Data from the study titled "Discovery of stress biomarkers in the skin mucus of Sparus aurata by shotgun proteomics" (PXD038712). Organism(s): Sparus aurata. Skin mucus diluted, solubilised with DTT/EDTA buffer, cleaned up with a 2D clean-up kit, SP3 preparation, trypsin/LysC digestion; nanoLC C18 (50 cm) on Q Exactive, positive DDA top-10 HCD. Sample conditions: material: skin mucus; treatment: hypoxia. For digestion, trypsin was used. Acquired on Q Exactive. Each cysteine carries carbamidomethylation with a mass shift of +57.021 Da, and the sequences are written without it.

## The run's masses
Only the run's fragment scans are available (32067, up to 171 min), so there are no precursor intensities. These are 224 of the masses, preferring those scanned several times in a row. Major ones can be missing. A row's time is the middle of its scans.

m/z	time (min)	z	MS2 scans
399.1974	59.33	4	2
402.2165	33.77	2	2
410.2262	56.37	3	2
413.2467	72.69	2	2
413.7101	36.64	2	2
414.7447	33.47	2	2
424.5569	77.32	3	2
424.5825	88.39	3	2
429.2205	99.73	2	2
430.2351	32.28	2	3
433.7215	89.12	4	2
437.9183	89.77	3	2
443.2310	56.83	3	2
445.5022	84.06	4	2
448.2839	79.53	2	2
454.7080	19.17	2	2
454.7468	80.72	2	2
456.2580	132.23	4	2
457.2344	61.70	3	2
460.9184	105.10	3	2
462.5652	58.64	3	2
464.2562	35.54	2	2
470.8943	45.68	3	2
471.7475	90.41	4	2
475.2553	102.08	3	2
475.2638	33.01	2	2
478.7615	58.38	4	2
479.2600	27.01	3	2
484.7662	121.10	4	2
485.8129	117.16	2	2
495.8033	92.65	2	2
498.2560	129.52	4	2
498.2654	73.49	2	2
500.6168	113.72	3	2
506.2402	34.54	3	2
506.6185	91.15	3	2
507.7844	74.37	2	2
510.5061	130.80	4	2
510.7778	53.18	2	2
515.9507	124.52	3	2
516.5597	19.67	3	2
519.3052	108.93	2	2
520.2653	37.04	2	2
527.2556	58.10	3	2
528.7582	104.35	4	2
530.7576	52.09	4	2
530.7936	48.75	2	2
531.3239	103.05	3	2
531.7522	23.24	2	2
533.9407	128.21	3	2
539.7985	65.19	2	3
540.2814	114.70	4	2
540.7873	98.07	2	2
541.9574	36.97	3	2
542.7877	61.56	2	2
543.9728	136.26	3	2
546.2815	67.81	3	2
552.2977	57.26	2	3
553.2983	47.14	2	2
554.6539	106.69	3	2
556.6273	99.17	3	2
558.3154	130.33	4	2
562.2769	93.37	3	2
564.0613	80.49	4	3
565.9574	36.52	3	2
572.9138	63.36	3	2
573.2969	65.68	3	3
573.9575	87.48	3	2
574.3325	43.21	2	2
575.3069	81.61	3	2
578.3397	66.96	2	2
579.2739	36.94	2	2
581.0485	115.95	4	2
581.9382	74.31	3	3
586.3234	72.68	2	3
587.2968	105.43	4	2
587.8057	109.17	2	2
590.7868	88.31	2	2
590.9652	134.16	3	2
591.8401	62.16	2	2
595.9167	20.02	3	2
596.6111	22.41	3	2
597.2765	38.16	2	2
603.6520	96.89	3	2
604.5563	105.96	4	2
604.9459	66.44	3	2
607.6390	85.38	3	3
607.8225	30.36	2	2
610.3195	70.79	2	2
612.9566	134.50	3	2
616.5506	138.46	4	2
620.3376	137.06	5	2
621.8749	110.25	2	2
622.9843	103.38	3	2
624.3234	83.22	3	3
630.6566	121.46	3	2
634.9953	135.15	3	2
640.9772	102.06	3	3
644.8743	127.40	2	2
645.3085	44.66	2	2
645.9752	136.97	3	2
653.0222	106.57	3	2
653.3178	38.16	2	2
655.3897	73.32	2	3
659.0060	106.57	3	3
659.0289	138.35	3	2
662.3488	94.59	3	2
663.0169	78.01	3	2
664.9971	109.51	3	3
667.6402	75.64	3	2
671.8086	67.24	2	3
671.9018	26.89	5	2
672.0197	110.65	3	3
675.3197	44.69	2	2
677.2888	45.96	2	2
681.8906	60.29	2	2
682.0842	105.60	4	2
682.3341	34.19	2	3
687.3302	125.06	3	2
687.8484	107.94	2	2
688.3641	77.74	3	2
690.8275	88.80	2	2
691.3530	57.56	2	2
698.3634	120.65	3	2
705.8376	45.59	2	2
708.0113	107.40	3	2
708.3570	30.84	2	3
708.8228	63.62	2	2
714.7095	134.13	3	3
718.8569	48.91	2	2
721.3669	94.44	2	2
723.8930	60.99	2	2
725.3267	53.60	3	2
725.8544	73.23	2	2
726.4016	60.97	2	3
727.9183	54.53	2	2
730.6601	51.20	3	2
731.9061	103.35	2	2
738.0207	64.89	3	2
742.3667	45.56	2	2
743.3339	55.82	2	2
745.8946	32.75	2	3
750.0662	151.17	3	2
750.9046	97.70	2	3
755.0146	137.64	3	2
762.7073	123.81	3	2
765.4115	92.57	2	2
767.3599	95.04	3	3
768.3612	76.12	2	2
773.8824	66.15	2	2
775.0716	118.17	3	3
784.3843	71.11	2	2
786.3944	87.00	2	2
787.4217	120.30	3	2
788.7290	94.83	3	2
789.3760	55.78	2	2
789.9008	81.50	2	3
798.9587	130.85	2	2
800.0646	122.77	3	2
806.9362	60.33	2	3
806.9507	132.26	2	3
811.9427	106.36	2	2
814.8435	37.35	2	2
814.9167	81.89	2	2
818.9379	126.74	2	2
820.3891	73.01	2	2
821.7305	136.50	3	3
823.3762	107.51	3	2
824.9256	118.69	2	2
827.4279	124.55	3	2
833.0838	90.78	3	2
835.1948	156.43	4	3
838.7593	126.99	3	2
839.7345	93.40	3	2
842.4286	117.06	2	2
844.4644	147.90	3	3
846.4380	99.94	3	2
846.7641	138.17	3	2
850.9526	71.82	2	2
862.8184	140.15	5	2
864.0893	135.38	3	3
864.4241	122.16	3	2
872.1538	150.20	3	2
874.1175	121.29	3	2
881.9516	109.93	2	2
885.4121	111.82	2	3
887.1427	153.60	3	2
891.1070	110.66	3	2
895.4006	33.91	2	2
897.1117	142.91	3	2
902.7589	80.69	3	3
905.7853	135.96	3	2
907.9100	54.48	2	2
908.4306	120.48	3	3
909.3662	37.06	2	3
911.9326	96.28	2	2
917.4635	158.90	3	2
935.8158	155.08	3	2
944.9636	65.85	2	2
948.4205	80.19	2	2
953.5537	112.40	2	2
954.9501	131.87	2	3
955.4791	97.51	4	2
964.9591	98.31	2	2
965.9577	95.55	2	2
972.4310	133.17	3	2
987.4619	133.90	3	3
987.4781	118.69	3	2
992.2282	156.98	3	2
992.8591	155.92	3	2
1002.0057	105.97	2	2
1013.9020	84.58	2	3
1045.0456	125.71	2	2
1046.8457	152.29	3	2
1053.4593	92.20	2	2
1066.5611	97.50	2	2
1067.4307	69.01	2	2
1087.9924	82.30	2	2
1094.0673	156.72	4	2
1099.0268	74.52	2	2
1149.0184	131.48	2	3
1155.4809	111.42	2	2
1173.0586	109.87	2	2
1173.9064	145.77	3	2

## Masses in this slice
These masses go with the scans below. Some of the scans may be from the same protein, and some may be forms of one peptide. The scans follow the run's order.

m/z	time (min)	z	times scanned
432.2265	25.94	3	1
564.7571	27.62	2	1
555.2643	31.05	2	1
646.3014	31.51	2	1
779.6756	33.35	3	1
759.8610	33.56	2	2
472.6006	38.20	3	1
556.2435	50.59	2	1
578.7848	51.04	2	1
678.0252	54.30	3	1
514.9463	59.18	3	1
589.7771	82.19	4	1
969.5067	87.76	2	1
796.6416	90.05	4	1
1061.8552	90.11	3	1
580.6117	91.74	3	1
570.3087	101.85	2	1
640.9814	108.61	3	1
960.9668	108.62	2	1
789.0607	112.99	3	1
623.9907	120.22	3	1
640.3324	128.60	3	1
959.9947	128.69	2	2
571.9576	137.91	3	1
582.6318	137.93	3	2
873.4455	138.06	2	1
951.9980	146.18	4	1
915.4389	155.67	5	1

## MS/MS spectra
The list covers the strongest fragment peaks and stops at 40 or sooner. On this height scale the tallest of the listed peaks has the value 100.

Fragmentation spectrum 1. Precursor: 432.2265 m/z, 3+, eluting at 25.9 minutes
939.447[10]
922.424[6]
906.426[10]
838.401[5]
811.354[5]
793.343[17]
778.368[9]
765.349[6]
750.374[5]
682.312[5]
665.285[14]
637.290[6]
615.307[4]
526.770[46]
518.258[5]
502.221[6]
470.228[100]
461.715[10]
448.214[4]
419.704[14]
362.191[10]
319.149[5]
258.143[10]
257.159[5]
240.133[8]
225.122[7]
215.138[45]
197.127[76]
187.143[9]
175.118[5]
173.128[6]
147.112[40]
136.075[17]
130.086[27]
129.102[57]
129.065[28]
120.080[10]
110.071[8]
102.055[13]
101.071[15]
Peak identities: y7++ (470.228) | y1-H2O (129.102) | y8++ (526.770) | a2 (215.138) | y1 (147.112) | y1-NH3 (130.086) | Y immonium (136.075) | Q immonium (101.071) | y6++ (419.704) | a1 (102.055) | y2-NH3 (258.143) | y7-NH3++ (461.715) | y7 (939.447) | y5++ (362.191) | b2-H2O (225.122) | internal-TDRE (502.221) | y7-NH3 (922.424) | y2-H2O (257.159) | y6 (838.401) | y8-NH3++ (518.258)
Possible peptides:
#1 EIITDREYQK | almost certain, 99%

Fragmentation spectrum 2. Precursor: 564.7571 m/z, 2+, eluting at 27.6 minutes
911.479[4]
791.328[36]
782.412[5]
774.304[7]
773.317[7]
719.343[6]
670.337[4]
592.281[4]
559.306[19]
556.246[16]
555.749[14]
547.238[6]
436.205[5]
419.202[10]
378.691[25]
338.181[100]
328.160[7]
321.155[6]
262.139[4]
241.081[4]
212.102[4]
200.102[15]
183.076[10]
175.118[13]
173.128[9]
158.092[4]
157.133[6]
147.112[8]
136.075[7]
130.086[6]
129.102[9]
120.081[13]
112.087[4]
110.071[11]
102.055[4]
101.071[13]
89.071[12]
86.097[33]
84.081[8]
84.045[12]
Peak identities: y2 (338.181) | b6 (791.328) | y5++ (378.691) | prec-NH3++ (556.246) | prec-H2O++ (555.749) | y1 (175.118) | a1 (101.071) | F immonium (120.081) | E-H2O immonium (84.045) | internal-DFR (419.202) | Y immonium (136.075) | b6-H2O (773.317) | b6-NH3 (774.304) | y2-NH3 (321.155) | y6++ (436.205) | E immonium (102.055) | R-NH3 immonium (112.087) | y1-NH3 (158.092) | y4-NH3 (592.281) | b2-NH3 (241.081)
Possible peptides:
#1 QEDFRDYR | almost certain, 98%

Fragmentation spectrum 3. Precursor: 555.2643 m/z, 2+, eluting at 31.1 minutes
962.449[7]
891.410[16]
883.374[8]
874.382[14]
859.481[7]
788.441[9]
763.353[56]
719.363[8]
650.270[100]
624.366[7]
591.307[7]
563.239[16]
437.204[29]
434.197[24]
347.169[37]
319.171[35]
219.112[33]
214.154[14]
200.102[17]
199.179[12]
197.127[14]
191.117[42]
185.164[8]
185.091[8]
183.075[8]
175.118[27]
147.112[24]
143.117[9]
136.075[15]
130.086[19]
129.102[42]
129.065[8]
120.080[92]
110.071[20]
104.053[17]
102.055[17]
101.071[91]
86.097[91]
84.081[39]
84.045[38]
Peak identities: y6 (650.270) | F immonium (120.080) | Q immonium (101.071) | L/I immonium (86.097) | y7 (763.353) | a2 (191.117) | E-H2O immonium (84.045) | b3 (347.169) | y3 (319.171) | b2 (219.112) | y8-H2O++ (437.204) | y1 (175.118) | y4 (434.197) | internal-AQ (200.102) | E immonium (102.055) | y8 (891.410) | y5 (563.239) | y8-NH3 (874.382) | y9 (962.449)
Possible peptides:
#1 FAQISEDSGR | almost certain, 99%

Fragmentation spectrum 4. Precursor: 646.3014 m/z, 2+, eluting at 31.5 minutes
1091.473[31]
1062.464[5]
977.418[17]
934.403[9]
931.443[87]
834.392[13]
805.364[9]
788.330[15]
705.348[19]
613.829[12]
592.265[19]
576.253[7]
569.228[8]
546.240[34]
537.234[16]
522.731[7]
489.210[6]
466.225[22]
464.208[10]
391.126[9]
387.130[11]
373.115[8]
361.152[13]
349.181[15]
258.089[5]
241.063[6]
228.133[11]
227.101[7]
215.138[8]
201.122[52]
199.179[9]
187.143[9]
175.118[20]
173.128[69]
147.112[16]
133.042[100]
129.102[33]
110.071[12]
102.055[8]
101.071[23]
Peak identities: C(cam) immonium (133.042) | y8 (931.443) | a2 (173.128) | b2 (201.122) | y9++ (546.240) | y9 (1091.473) | Q immonium (101.071) | y8++ (466.225) | y1 (175.118) | y5 (592.265) | y6 (705.348) | y9-H2O++ (537.234) | y3 (349.181) | y7 (834.392) | b3 (361.152) | internal-CPE (387.130) | y4 (464.208) | E immonium (102.055) | internal-PE (227.101) | internal-CP (258.089)
Possible peptides:
#1 TVCPELQDSSR | almost certain, 99%

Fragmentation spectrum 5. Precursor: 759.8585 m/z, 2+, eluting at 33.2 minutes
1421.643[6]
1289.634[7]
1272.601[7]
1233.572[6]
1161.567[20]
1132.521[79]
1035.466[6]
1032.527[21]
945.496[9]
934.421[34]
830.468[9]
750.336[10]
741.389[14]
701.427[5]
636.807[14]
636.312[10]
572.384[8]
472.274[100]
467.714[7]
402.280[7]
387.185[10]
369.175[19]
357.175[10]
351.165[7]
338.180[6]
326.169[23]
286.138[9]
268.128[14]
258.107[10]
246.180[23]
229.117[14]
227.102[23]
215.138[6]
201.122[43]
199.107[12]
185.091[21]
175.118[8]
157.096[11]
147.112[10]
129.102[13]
Peak identities: y10 (1132.521) | y8 (934.421) | b2 (185.091) | b4-H2O (369.175) | b3-H2O (268.128) | a2 (157.096) | b4 (387.185) | y6 (750.336) | b3 (286.138) | y1 (175.118) | y8++ (467.714) | y2 (338.180) | y11 (1233.572) | y13 (1421.643) | y9 (1035.466)
Possible peptides:
#1 PSTTPTPSPEGEYR | almost certain, 99%

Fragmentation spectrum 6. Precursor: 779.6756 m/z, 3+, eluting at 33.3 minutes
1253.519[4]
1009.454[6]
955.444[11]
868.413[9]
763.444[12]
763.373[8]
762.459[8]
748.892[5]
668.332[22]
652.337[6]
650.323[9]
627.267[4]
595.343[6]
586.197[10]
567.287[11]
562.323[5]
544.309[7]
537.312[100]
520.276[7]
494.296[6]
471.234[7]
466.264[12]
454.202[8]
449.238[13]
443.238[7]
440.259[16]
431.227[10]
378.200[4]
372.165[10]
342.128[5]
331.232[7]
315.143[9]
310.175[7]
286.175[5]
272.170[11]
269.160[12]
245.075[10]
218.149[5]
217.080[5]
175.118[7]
Peak identities: y5 (537.312) | b6 (668.332) | y4 (440.259) | y5++ (269.160) | y2 (272.170) | y9 (955.444) | b5 (567.287) | internal-ED (245.075) | internal-PEDED (586.197) | b6-H2O (650.323) | y8 (868.413) | b4 (454.202) | y7-H2O (763.373) | y1 (175.118) | y6 (652.337) | b9 (1009.454) | internal-PED (342.128) | internal-ES (217.080) | b11 (1253.519) | b11++ (627.267)
Possible peptides:
#1 TSQHLTPEDEDESSEDPPAPR | almost certain, 99%

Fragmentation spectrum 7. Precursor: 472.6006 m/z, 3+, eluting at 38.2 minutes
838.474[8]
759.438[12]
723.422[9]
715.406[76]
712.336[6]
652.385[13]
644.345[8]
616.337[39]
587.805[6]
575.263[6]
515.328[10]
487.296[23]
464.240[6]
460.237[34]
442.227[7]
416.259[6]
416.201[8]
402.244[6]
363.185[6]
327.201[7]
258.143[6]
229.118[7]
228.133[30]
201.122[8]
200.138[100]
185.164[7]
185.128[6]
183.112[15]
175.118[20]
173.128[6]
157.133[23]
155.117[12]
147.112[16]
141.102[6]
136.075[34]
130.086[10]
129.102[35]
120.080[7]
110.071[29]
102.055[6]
Peak identities: H immonium (110.071) | y1 (175.118) | y5 (652.385) | y4 (515.328) | y6 (723.422) | y11++ (644.345) | b8-H2O++ (442.227) | E immonium (102.055) | y10++ (587.805) | y3 (402.244)
Possible peptides:
#1 KLEANHAHLINR | almost certain, 99%

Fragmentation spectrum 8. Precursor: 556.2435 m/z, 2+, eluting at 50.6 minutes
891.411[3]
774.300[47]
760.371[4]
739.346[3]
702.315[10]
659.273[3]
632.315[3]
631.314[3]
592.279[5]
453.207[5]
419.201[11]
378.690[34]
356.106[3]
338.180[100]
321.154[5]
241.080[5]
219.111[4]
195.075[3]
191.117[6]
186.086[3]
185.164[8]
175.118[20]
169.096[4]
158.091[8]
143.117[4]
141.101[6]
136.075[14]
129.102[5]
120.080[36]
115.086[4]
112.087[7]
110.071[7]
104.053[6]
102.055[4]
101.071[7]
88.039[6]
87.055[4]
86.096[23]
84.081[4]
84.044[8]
Compared with scan 2, the neutral mass is about 17.03 Da lighter. The peaks in common include scan 2's y1, y2 and y5++. Moved by the same mass: that scan's b6 to 774.300.
Peak identities: y2 (338.180) | b6 (774.300) | F immonium (120.080) | y5++ (378.690) | y1 (175.118) | Y immonium (136.075) | internal-DFR (419.201) | y1-NH3 (158.091) | a1 (84.044) | Q immonium (101.071) | R-NH3 immonium (112.087) | D immonium (88.039) | y3 (453.207) | y2-NH3 (321.154) | y4-NH3 (592.279) | b2 (241.080) | E immonium (102.055) | b5 (659.273) | b3 (356.106) | y5-NH3 (739.346)
Possible peptides:
#1 [Gln->pyro-Glu]-QEDFRDYR | almost certain, 99%

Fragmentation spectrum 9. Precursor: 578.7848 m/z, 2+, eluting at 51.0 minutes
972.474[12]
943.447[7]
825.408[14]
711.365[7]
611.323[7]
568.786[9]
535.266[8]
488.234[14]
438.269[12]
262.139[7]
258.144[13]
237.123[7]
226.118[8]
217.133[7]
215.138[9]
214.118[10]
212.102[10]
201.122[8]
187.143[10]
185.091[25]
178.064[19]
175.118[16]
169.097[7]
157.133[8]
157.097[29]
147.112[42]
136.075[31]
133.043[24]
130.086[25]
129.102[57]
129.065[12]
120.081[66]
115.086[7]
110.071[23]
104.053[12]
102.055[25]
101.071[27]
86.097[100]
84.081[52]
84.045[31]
Peak identities: F immonium (120.081) | y1-H2O (129.102) | K-NH3 immonium (84.081) | y1 (147.112) | Q-NH3 immonium (84.045) | a2 (157.097) | Q immonium (101.071) | y1-NH3 (130.086) | b2 (185.091) | y7 (825.408) | y2-NH3 (258.144) | y8 (972.474) | y9++ (535.266) | y6 (711.365)
Possible peptides:
#1 SPFNTTSFQK | almost certain, 99%

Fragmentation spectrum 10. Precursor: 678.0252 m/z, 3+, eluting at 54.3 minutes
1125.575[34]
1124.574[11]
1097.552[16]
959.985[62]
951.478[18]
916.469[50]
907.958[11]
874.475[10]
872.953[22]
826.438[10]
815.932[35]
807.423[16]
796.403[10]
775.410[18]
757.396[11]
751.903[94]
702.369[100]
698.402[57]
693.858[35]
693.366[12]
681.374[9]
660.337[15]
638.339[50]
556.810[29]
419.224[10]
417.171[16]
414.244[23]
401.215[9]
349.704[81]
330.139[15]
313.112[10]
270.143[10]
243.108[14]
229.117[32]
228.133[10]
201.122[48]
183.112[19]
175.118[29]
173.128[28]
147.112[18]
Peak identities: y12++ (702.369) | y13++ (751.903) | y6++ (349.704) | y17++ (959.985) | y6 (698.402) | y11++ (638.339) | y16++ (916.469) | b2 (201.122) | y12-NH3++ (693.858) | y14++ (815.932) | internal-ID (229.117) | y1 (175.118) | y10++ (556.810) | a2 (173.128) | y4 (414.244) | y15++ (872.953) | b2-H2O (183.112) | y17-NH3++ (951.478) | internal-SSNQ (417.171) | y14-NH3++ (807.423) | internal-SNQ (330.139) | internal-NQ (243.108) | y12-H2O++ (693.366) | y16-NH3++ (907.958) | y7-NH3 (796.403) | internal-QV (228.133) | b3-H2O (270.143) | y6-NH3 (681.374)
Possible peptides:
#1 ISSNQVQYSVIDQRPAAR | almost certain, 99%

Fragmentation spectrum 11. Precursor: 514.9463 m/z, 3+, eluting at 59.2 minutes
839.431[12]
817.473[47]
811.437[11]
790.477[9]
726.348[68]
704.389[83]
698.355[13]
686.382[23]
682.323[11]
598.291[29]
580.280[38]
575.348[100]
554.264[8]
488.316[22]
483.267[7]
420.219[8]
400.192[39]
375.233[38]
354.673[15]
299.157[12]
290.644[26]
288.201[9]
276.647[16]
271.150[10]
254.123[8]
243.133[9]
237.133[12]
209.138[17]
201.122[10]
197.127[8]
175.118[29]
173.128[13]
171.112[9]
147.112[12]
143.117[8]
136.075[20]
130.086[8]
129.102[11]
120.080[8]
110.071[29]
Peak identities: y5 (575.348) | y6 (704.389) | b6 (726.348) | y7 (817.473) | b3 (400.192) | y3 (375.233) | b5-H2O (580.280) | y1 (175.118) | b5 (598.291) | b5-H2O++ (290.644) | y6-H2O (686.382) | y4 (488.316) | b6-H2O++ (354.673) | internal-SL-CO (173.128) | a6 (698.355) | b7 (839.431) | a7 (811.437) | b2 (271.150) | internal-SL (201.122) | y2 (288.201) | internal-LE (243.133) | b7++ (420.219) | b2-NH3 (254.123)
Possible peptides:
#1 NREPTQLESLSIR | almost certain, 99%

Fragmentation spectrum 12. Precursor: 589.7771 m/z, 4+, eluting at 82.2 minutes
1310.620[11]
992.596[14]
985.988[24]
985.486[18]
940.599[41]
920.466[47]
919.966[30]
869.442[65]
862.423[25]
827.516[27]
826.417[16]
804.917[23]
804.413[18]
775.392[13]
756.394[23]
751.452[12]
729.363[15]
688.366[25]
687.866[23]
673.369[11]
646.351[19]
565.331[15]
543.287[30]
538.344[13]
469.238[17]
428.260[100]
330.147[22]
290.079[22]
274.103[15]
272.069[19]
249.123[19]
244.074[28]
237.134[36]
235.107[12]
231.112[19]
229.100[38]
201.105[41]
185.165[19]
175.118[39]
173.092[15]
Peak identities: y4 (428.260) | y15++ (869.442) | y16++ 13C (920.466) | y1 (175.118) | y5 (543.287) | y16++ (919.966) | y12++ 13C (688.366) | y17++ 13C (985.988) | y13++ (756.394) | y12++ (687.866) | internal-PMT (330.147) | b2 (290.079) | b2-H2O (272.069) | y17++ (985.486) | y7 (826.417) | y6 (729.363)
Possible peptides:
#1 ECPMTPEHPRPTPPWDGPVR | almost certain, 99%
Likely also present: SADFSEHQLNVHLLR [z=3] - b3 (274.103) | y4 (538.344) | y6 (751.452) | y8 (992.596)

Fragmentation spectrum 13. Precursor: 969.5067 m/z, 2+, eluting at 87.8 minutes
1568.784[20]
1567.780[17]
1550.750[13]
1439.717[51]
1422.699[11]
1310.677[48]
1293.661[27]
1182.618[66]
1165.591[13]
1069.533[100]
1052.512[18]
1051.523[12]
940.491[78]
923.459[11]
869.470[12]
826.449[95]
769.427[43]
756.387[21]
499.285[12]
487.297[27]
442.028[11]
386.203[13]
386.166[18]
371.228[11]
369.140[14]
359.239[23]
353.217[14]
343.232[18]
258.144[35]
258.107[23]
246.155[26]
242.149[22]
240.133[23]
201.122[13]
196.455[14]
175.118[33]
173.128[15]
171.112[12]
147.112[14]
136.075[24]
Peak identities: y10 (1069.533) | y8 (826.449) | y9 (940.491) | y11 (1182.618) | y13 (1439.717) | y12 (1310.677) | y7 (769.427) | b3 (258.144) | y1 (175.118) | y4 (487.297) | y2 (246.155) | y3 (359.239) | b3-H2O (240.133) | internal-QE (258.107) | internal-LQ (242.149) | b7 (756.387) | y14 13C (1568.784) | a4 (343.232) | internal-QEQ (386.166) | y10-NH3 (1052.512) | y14 (1567.780) | internal-SL-CO (173.128) | b4-H2O (353.217) | y11-NH3 (1165.591) | internal-SL (201.122) | internal-GSLQ (386.203) | y14-NH3 (1550.750) | b8 (869.470) | b5 (499.285) | b2 (171.112) | y10-H2O (1051.523) | b4 (371.228) | y9-NH3 (923.459) | y13-NH3 (1422.699)
Possible peptides:
#1 IGSLQEQLENGPNAQLAR | almost certain, 99%

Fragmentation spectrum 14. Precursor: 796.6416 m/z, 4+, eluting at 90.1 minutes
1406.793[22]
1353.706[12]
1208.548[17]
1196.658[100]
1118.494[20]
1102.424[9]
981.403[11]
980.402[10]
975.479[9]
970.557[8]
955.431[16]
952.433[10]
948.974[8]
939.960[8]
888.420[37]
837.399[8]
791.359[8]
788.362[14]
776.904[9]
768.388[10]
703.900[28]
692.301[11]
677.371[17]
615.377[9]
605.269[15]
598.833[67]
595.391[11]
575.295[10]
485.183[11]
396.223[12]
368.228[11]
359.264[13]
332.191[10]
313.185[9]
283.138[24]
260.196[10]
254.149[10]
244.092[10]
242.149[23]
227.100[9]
Peak identities: b3 (242.149) | b11 (1118.494) | b10 (955.431) | y3 (359.264) | y12 (1353.706) | internal-PEEE (485.183) | y5 (595.391) | y2 (260.196) | y14-NH3++ (768.388) | y14++ (776.904) | b4 (313.185) | y17-NH3++ (939.960)
Possible peptides:
#1 LGAAPEEESAYVAGER[Deamidated]QASNSQQDVHVVLK | less likely, 35%
#2 anything else | more likely than not, 65%

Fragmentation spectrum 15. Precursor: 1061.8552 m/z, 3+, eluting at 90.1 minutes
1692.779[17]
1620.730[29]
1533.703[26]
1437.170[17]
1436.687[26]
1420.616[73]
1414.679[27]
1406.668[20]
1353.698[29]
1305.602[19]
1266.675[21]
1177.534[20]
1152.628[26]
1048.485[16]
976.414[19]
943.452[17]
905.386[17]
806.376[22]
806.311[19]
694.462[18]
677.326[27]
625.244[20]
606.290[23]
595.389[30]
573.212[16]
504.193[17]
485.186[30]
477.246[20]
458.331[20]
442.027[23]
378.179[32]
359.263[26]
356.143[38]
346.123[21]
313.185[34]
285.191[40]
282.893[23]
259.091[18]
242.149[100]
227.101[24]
Peak identities: b3 (242.149) | a4 (285.191) | internal-PEE (356.143) | b4 (313.185) | internal-PEEE (485.186) | y5 (595.389) | y12 (1353.698) | y3 (359.263) | y10 (1152.628) | y11 (1266.675) | internal-EES (346.123) | y4 (458.331) | y6 (694.462)
Possible peptides:
#1 LGAAPEEESAYVAGERQ[Deamidated]ASNSQQDVHVVLK | about even, 45%
#2 LGAAPEEESAYVAGERQASNSQQDVHVVLK selected as M+1 | less likely, 35%
#3 LGAAPEEESAYVAGERQASN[Deamidated]SQQDVHVVLK | less likely, 10%
Either deamidation, or the instrument picked a heavier isotope.

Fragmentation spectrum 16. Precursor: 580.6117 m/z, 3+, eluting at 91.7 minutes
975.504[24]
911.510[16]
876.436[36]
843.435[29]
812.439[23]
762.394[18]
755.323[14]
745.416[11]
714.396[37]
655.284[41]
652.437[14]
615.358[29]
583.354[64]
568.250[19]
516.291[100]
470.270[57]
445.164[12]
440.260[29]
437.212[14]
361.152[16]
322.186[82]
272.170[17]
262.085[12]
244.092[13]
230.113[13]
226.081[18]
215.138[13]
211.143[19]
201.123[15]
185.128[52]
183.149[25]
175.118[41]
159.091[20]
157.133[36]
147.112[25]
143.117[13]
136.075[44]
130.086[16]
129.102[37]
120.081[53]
Peak identities: y2 (322.186) | b5 (583.354) | b4 (470.270) | b2-NH3++ (120.081) | y5 (655.284) | y1 (175.118) | b6 (714.396) | b7 (843.435) | y4 (568.250) | y3 (437.212)
Possible peptides:
#1 VRVDIMENQSMDFR | almost certain, 99%

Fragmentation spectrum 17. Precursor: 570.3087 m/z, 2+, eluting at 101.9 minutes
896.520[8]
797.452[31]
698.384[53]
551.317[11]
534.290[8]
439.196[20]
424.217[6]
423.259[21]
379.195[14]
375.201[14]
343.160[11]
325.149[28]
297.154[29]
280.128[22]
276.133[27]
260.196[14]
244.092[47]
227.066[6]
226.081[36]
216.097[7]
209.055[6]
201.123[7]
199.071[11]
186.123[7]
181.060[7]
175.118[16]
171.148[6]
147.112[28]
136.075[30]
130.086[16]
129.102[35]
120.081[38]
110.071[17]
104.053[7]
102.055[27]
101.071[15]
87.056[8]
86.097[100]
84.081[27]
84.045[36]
Peak identities: L/I immonium (86.097) | y5 (698.384) | b2 (244.092) | F immonium (120.081) | b2-H2O (226.081) | E-H2O immonium (84.045) | y1-H2O (129.102) | y6 (797.452) | Y immonium (136.075) | y1 (147.112) | b3-H2O (325.149) | K-NH3 immonium (84.081) | a1 (102.055) | internal-FQ (276.133) | y3 (423.259) | internal-FQY (439.196) | y1-NH3 (130.086) | Q immonium (101.071) | internal-VFQ (375.201) | y2 (260.196) | y4 (551.317) | b3 (343.160) | y7 (896.520) | y4-NH3 (534.290) | N immonium (87.056) | a2 (216.097) | b2-NH3 (227.066) | b4-H2O (424.217)
Possible peptides:
#1 ENVVFQYLK | almost certain, 99%

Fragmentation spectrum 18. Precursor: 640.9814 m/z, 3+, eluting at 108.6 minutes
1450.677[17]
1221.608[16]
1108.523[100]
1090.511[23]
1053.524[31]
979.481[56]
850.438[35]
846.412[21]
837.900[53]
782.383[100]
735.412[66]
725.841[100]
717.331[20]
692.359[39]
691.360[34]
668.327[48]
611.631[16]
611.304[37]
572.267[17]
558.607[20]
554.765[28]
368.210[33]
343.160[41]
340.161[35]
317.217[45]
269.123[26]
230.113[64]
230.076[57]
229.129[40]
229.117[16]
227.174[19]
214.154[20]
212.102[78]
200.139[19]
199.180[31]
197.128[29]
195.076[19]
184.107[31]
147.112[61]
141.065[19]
Peak identities: y13++ (782.383) | y12++ (725.841) | y9 (1108.523) | b3-H2O (212.102) | y6 (735.412) | b3 (230.113) | y1 (147.112) | internal-DN (230.076) | y8 (979.481) | y14-NH3++ (837.900) | y11++ (668.327) | y3 (317.217) | internal-IDN (343.160) | y10++ (611.304) | b4-H2O (340.161) | y7 (850.438) | y6++ (368.210) | y9++ (554.765) | y9-H2O (1090.511) | y14++ (846.412) | y12-NH3++ (717.331) | y12 (1450.677) | internal-ID (229.117) | y10 (1221.608)
Possible peptides:
#1 AGTQIDNIEEDFRDGLK | almost certain, 99%

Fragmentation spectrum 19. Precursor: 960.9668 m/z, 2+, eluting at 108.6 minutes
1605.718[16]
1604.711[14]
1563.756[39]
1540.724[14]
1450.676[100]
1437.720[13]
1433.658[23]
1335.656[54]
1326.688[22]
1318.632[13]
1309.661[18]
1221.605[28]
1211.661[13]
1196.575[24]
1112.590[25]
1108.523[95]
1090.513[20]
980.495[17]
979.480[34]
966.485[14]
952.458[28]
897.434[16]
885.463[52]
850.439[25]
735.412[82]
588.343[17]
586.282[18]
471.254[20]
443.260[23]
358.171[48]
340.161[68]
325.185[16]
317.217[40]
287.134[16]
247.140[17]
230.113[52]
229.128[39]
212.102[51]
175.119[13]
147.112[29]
Same neutral mass as scan 18, in a different charge state and at about the same time. Recurring here: that scan's y1, y3, y6, y7, y8, y9, y10 and y12.
Peak identities: y12 (1450.676) | y9 (1108.523) | y6 (735.412) | b4-H2O (340.161) | y11 (1335.656) | b3 (230.113) | b3-H2O (212.102) | b4 (358.171) | y3 (317.217) | y13 (1563.756) | y8 (979.480) | y1 (147.112) | y10 (1221.605) | prec-NH3++ (952.458) | y7 (850.439) | y12-NH3 (1433.658) | a5 (443.260) | b5 (471.254) | y9-H2O (1090.513) | b6 (586.282) | y5 (588.343) | b14 13C (1605.718) | internal-GTQ (287.134) | b14 (1604.711) | y11-NH3 (1318.632)
Possible peptides:
#1 AGTQIDNIEEDFRDGLK | almost certain, 99%

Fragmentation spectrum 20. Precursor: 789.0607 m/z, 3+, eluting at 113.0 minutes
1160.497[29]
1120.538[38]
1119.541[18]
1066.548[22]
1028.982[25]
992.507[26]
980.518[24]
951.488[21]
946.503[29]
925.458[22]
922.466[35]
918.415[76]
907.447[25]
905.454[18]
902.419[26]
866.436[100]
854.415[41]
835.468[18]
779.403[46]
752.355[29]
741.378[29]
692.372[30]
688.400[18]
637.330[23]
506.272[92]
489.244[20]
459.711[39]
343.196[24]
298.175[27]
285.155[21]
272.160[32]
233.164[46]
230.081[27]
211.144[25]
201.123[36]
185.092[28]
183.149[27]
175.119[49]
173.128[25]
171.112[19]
Peak identities: y8 (866.436) | y4 (506.272) | y1 (175.119) | y7 (779.403) | y6 (692.372) | b8 (741.378) | b2 (185.092) | b3 (298.175) | b10-H2O (907.447) | y10 (1066.548) | b10 (925.458) | y4-NH3 (489.244)
Possible peptides:
#1 SPLPSATSPSLSSSSLSSSVPSFR | highly likely, 90%

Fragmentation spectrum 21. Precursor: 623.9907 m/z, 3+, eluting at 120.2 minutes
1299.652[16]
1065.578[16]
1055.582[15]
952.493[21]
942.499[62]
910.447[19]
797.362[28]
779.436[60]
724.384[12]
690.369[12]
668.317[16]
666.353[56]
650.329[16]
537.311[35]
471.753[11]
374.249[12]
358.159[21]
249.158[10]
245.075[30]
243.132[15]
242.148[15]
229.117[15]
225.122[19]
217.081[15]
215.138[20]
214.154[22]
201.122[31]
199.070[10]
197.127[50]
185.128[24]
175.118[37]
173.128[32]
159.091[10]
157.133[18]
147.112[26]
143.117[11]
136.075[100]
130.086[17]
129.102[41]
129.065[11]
Peak identities: Y immonium (136.075) | y7 (942.499) | y6 (779.436) | y5 (666.353) | y1 (175.118) | y4 (537.311) | internal-SI-CO (173.128) | internal-SI (201.122) | internal-DE (245.075) | b7-H2O (797.362) | a2 (214.154) | internal-IDE (358.159) | internal-LE-CO (215.138) | b8-H2O (910.447) | b2-NH3 (225.122) | y10 (1299.652) | b6-H2O (668.317) | y10++ (650.329) | internal-LE (243.132) | b2 (242.148) | y8 (1055.582) | internal-ES (217.081) | internal-ID (229.117) | y3 (374.249) | y7++ (471.753) | internal-ES-H2O (199.070)
Possible peptides:
#1 QLESIDELYLEYAKR | almost certain, 99%

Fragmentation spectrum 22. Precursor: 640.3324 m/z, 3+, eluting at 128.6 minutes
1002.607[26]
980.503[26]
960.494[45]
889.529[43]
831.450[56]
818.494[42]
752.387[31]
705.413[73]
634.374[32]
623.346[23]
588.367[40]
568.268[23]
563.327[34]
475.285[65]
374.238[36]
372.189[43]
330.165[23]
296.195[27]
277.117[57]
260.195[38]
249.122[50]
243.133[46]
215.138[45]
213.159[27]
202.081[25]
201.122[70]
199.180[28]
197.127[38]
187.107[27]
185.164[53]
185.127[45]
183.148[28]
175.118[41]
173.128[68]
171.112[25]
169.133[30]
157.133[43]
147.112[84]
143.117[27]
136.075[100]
Peak identities: y1 (147.112) | b2 (201.122) | a2 (173.128) | y4 (475.285) | y7 (831.450) | y8 (960.494) | y5 (588.367) | y2 (260.195) | y3 (374.238) | b3-H2O (296.195) | internal-SIE (330.165)
Possible peptides:
#1 ISIEMNGTLEDQLTNLK | almost certain, 99%

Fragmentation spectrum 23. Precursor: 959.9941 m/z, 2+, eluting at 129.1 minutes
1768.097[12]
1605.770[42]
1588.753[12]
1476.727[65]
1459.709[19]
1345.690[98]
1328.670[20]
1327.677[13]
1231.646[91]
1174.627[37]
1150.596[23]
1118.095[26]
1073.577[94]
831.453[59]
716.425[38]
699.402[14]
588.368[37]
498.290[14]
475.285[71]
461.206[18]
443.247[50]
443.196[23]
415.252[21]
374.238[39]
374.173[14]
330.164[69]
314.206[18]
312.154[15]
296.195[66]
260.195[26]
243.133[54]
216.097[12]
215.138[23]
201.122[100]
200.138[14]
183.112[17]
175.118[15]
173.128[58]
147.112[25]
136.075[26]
Same neutral mass as scan 22, at another charge and at about the same time. The peaks in common include that scan's b2, y1, y2, y3, y4, y5 and y7.
Peak identities: b2 (201.122) | y12 (1345.690) | y9 (1073.577) | y11 (1231.646) | y4 (475.285) | internal-SIE (330.164) | b3-H2O (296.195) | y13 (1476.727) | y7 (831.453) | a2 (173.128) | internal-IE (243.133) | b4 (443.247) | y14 (1605.770) | y3 (374.238) | y6 (716.425) | y10 (1174.627) | y5 (588.368) | y2 (260.195) | y1 (147.112) | internal-TL (215.138) | a4 (415.252) | y12-NH3 (1328.670) | y13-NH3 (1459.709) | b3 (314.206) | internal-SIEM (461.206) | b2-H2O (183.112) | internal-SIE-H2O (312.154) | internal-IEM (374.173) | y6-NH3 (699.402) | y12-H2O (1327.677) | internal-TN (216.097) | y14-NH3 (1588.753)
Possible peptides:
#1 ISIEMNGTLEDQLTNLK | almost certain, 99%

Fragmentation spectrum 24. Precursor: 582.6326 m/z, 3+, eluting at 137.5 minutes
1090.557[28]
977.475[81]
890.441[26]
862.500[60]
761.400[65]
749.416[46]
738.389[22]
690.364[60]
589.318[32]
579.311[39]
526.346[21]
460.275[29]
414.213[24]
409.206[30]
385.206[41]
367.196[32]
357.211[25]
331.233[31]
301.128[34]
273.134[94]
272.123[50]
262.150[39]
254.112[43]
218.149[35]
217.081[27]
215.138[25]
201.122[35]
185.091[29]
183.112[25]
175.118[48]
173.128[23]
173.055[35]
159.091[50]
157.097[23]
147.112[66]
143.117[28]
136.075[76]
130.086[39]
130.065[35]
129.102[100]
Peak identities: y1-H2O (129.102) | y9 (977.475) | y1 (147.112) | y7 (761.400) | y6 (690.364) | b3 (272.123) | b3-H2O (254.112) | internal-PSSL (385.206) | y1-NH3 (130.086) | y2-NH3 (201.122) | y2 (218.149) | b2 (173.055) | y5 (589.318) | y3 (331.233) | y4 (460.275) | y10 (1090.557) | y8 (890.441)
Possible peptides:
#1 GDVPSSLLSEATEELAK | almost certain, 99%
Likely also present: NWLAVGIFDK [z=2] - b2 (301.128) | y3 (409.206) | b3 (414.213) | y5 (579.311) | y7 (749.416) | y8 (862.500)

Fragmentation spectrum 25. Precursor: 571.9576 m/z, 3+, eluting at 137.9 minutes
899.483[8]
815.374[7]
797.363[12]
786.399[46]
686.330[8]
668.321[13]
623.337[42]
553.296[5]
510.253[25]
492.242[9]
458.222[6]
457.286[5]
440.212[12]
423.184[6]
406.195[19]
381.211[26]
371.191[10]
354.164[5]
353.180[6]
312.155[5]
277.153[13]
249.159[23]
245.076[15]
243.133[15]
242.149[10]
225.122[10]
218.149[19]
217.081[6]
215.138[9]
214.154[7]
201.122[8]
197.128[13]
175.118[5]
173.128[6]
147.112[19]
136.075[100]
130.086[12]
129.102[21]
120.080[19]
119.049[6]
Compared with scan 21, this peptide measures about 156.10 Da lighter. Recurring here: that scan's b2. Shifted by that mass: that scan's y3 to 218.149 (y2 here), y4 to 381.211 (y3 here), y5 to 510.253 (y4 here), y6 to 623.337 (y5 here), y7 to 786.399 (y6 here).
Peak identities: Y immonium (136.075) | y6 (786.399) | y5 (623.337) | y3 (381.211) | y4 (510.253) | internal-LY-CO (249.159) | y1-H2O (129.102) | internal-ELY (406.195) | y1 (147.112) | y2 (218.149) | internal-LE (243.133) | internal-DE (245.076) | internal-LY (277.153) | b6-H2O (668.321) | y1-NH3 (130.086) | b7-H2O (797.363) | b4-H2O (440.212) | b2-NH3 (225.122) | b2 (242.149) | b3 (371.191) | y4-H2O (492.242) | internal-LE-CO (215.138) | y7 (899.483) | y2-NH3 (201.122) | b6 (686.330) | b7 (815.374) | a2 (214.154) | internal-ES (217.081) | b4 (458.222) | b3-H2O (353.180) | b5-H2O (553.296) | b3-NH3 (354.164)
Possible peptides:
#1 QLESIDELYLEYAK | almost certain, 99%

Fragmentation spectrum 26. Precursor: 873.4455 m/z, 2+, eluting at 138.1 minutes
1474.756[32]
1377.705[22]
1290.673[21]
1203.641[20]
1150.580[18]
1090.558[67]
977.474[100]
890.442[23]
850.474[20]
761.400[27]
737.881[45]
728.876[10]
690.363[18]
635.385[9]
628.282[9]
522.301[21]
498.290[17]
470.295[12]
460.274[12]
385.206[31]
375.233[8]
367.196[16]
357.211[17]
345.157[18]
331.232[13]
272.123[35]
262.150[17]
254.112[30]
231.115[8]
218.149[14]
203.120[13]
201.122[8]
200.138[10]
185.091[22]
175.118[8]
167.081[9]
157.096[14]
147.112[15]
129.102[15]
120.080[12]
The same neutral mass as scan 24, in a different charge state. Recurring here: that scan's y2, y3, y4, y6, y7, y8, y9 and y10.
Peak identities: y9 (977.474) | y10 (1090.558) | y14++ (737.881) | b3 (272.123) | y14 (1474.756) | internal-PSSL (385.206) | b3-H2O (254.112) | y7 (761.400) | y8 (890.442) | internal-PS (185.091) | y13 (1377.705) | y12 (1290.673) | y11 (1203.641) | y6 (690.363) | internal-PSSLL (498.290) | y1-H2O (129.102) | y1 (147.112) | y2 (218.149) | internal-PS-CO (157.096) | y3 (331.232) | y4 (460.274) | y2-H2O (200.138) | y14-H2O++ (728.876) | internal-PS-H2O (167.081) | y2-NH3 (201.122)
Possible peptides:
#1 GDVPSSLLSEATEELAK | almost certain, 99%

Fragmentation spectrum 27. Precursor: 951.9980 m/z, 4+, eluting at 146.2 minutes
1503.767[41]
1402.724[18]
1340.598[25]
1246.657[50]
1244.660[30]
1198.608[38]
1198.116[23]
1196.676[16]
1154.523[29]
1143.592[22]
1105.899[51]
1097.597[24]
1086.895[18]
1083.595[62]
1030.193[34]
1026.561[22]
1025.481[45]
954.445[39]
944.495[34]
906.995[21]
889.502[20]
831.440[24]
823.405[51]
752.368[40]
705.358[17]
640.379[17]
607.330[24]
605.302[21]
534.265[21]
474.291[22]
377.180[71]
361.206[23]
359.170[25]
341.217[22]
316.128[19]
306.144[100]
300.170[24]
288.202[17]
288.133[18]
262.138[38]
Peak identities: b3 (306.144) | b4 (377.180) | y32+++ (1105.899) | y14 (1503.767) | b16-NH3++ (752.368) | y2 (262.138) | y29+++ (1030.193) | y11 (1244.660) | b4-H2O (359.170) | y10 (1097.597) | y3 (361.206) | y33+++ (1143.592) | internal-QVL (341.217) | y9 (1026.561) | y4 (474.291) | y17++ (906.995) | y8 (889.502) | y13 (1402.724) | b3-H2O (288.133) | y31+++ (1086.895)
Possible peptides:
#1 SAFALGGLGSGFANNREELTPLVTSAFAHTSQVLVDK | highly likely, 90%

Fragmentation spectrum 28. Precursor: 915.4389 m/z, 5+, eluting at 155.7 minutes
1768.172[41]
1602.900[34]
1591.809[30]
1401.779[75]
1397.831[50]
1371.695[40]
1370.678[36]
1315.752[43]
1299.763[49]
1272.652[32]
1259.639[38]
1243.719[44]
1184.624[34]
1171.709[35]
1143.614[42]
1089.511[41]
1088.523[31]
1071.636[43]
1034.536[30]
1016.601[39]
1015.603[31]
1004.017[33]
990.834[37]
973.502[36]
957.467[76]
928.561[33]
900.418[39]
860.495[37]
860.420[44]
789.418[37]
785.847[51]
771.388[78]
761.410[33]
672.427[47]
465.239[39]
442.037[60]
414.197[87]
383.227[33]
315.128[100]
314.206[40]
Peak identities: b7 (771.388) | b8 (957.467) | y7 (860.420) | y10 (1143.614) | y20+++ (789.418) | y8 (973.502) | y23++ (1370.678) | y17++ (1004.017) | b9 (1088.523)
Possible peptides:
#1 RAAPFNNWMEGAMEDLQDMFIVHNIEEIQGLITAHEQFK | about even, 60%
#2 anything else | about even, 40%

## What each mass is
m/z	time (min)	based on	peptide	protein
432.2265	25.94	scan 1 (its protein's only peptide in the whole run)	EIITDREYQK	Uncharacterized LOC115587419 (A0A671W5H9) (rests on one peptide)
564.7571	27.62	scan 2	QEDFRDYR	ACTN4
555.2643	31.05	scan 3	FAQISEDSGR	SRGAP2C
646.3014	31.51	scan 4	TVCPELQDSSR	Im:7138535 (A0A671WVP8)
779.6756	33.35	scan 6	TSQHLTPEDEDESSEDPPAPR	PCNP
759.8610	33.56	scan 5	PSTTPTPSPEGEYR	CASP9
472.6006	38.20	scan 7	KLEANHAHLINR	Caveolae associated protein 2b (A0A671YW72)
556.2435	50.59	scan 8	[Gln->pyro-Glu]-QEDFRDYR	ACTN4
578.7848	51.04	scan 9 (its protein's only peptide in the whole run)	SPFNTTSFQK	ELP4 (rests on one peptide)
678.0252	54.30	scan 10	ISSNQVQYSVIDQRPAAR	Aldo-keto reductase family 1 member B7-like (A0A671VUF3)
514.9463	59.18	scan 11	NREPTQLESLSIR	SNRPD1
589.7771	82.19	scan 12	ECPMTPEHPRPTPPWDGPVR	CAD
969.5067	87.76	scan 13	IGSLQEQLENGPNAQLAR	Ribosome binding protein 1b (A0A671V3Q8)
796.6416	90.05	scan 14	LGAAPEEESAYVAGER[Deamidated]QASNSQQDVHVVLK (only a guess)	NSFL1C, if the peptide is right
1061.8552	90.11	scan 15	LGAAPEEESAYVAGERQ[Deamidated]ASNSQQDVHVVLK (uncertain)	NSFL1C
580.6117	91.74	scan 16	VRVDIMENQSMDFR	GSTM3
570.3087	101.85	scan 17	ENVVFQYLK	NHLRC2
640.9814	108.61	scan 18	AGTQIDNIEEDFRDGLK	ACTN4
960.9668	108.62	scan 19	AGTQIDNIEEDFRDGLK	ACTN4
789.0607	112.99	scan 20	SPLPSATSPSLSSSSLSSSVPSFR	SRGAP2C
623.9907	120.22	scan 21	QLESIDELYLEYAKR	ACTN4
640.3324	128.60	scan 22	ISIEMNGTLEDQLTNLK	ACTN4
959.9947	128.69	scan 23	ISIEMNGTLEDQLTNLK	ACTN4
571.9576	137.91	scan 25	QLESIDELYLEYAK	ACTN4
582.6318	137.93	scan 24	GDVPSSLLSEATEELAK	MIF
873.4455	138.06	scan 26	GDVPSSLLSEATEELAK	MIF
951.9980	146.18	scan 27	SAFALGGLGSGFANNREELTPLVTSAFAHTSQVLVDK	CAD
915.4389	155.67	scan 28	RAAPFNNWMEGAMEDLQDMFIVHNIEEIQGLITAHEQFK (uncertain)	ACTN4, if the peptide is right

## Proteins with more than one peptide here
- Scans 2, 8, 18, 19, 21, 22, 23 and 25: 5 peptides of Actinin alpha 4 (ACTN4, A0A671WKF9). These scans cover residues 35-51, 300-307, 490-504 and 643-659 of its 814 residues. Scan 28 may belong here too.
- Scans 3 and 20: 2 peptides of SLIT-ROBO Rho GTPase-activating protein 2 (SRGAP2C, A0A671UXZ9). These scans cover residues 128-137 and 1049-1072 of its 1139 residues.
- Scans 12 and 27: 2 peptides of Multifunctional protein CAD (CAD, A0A671UB43). These scans cover residues 555-591 and 1828-1847 of its 2224 residues.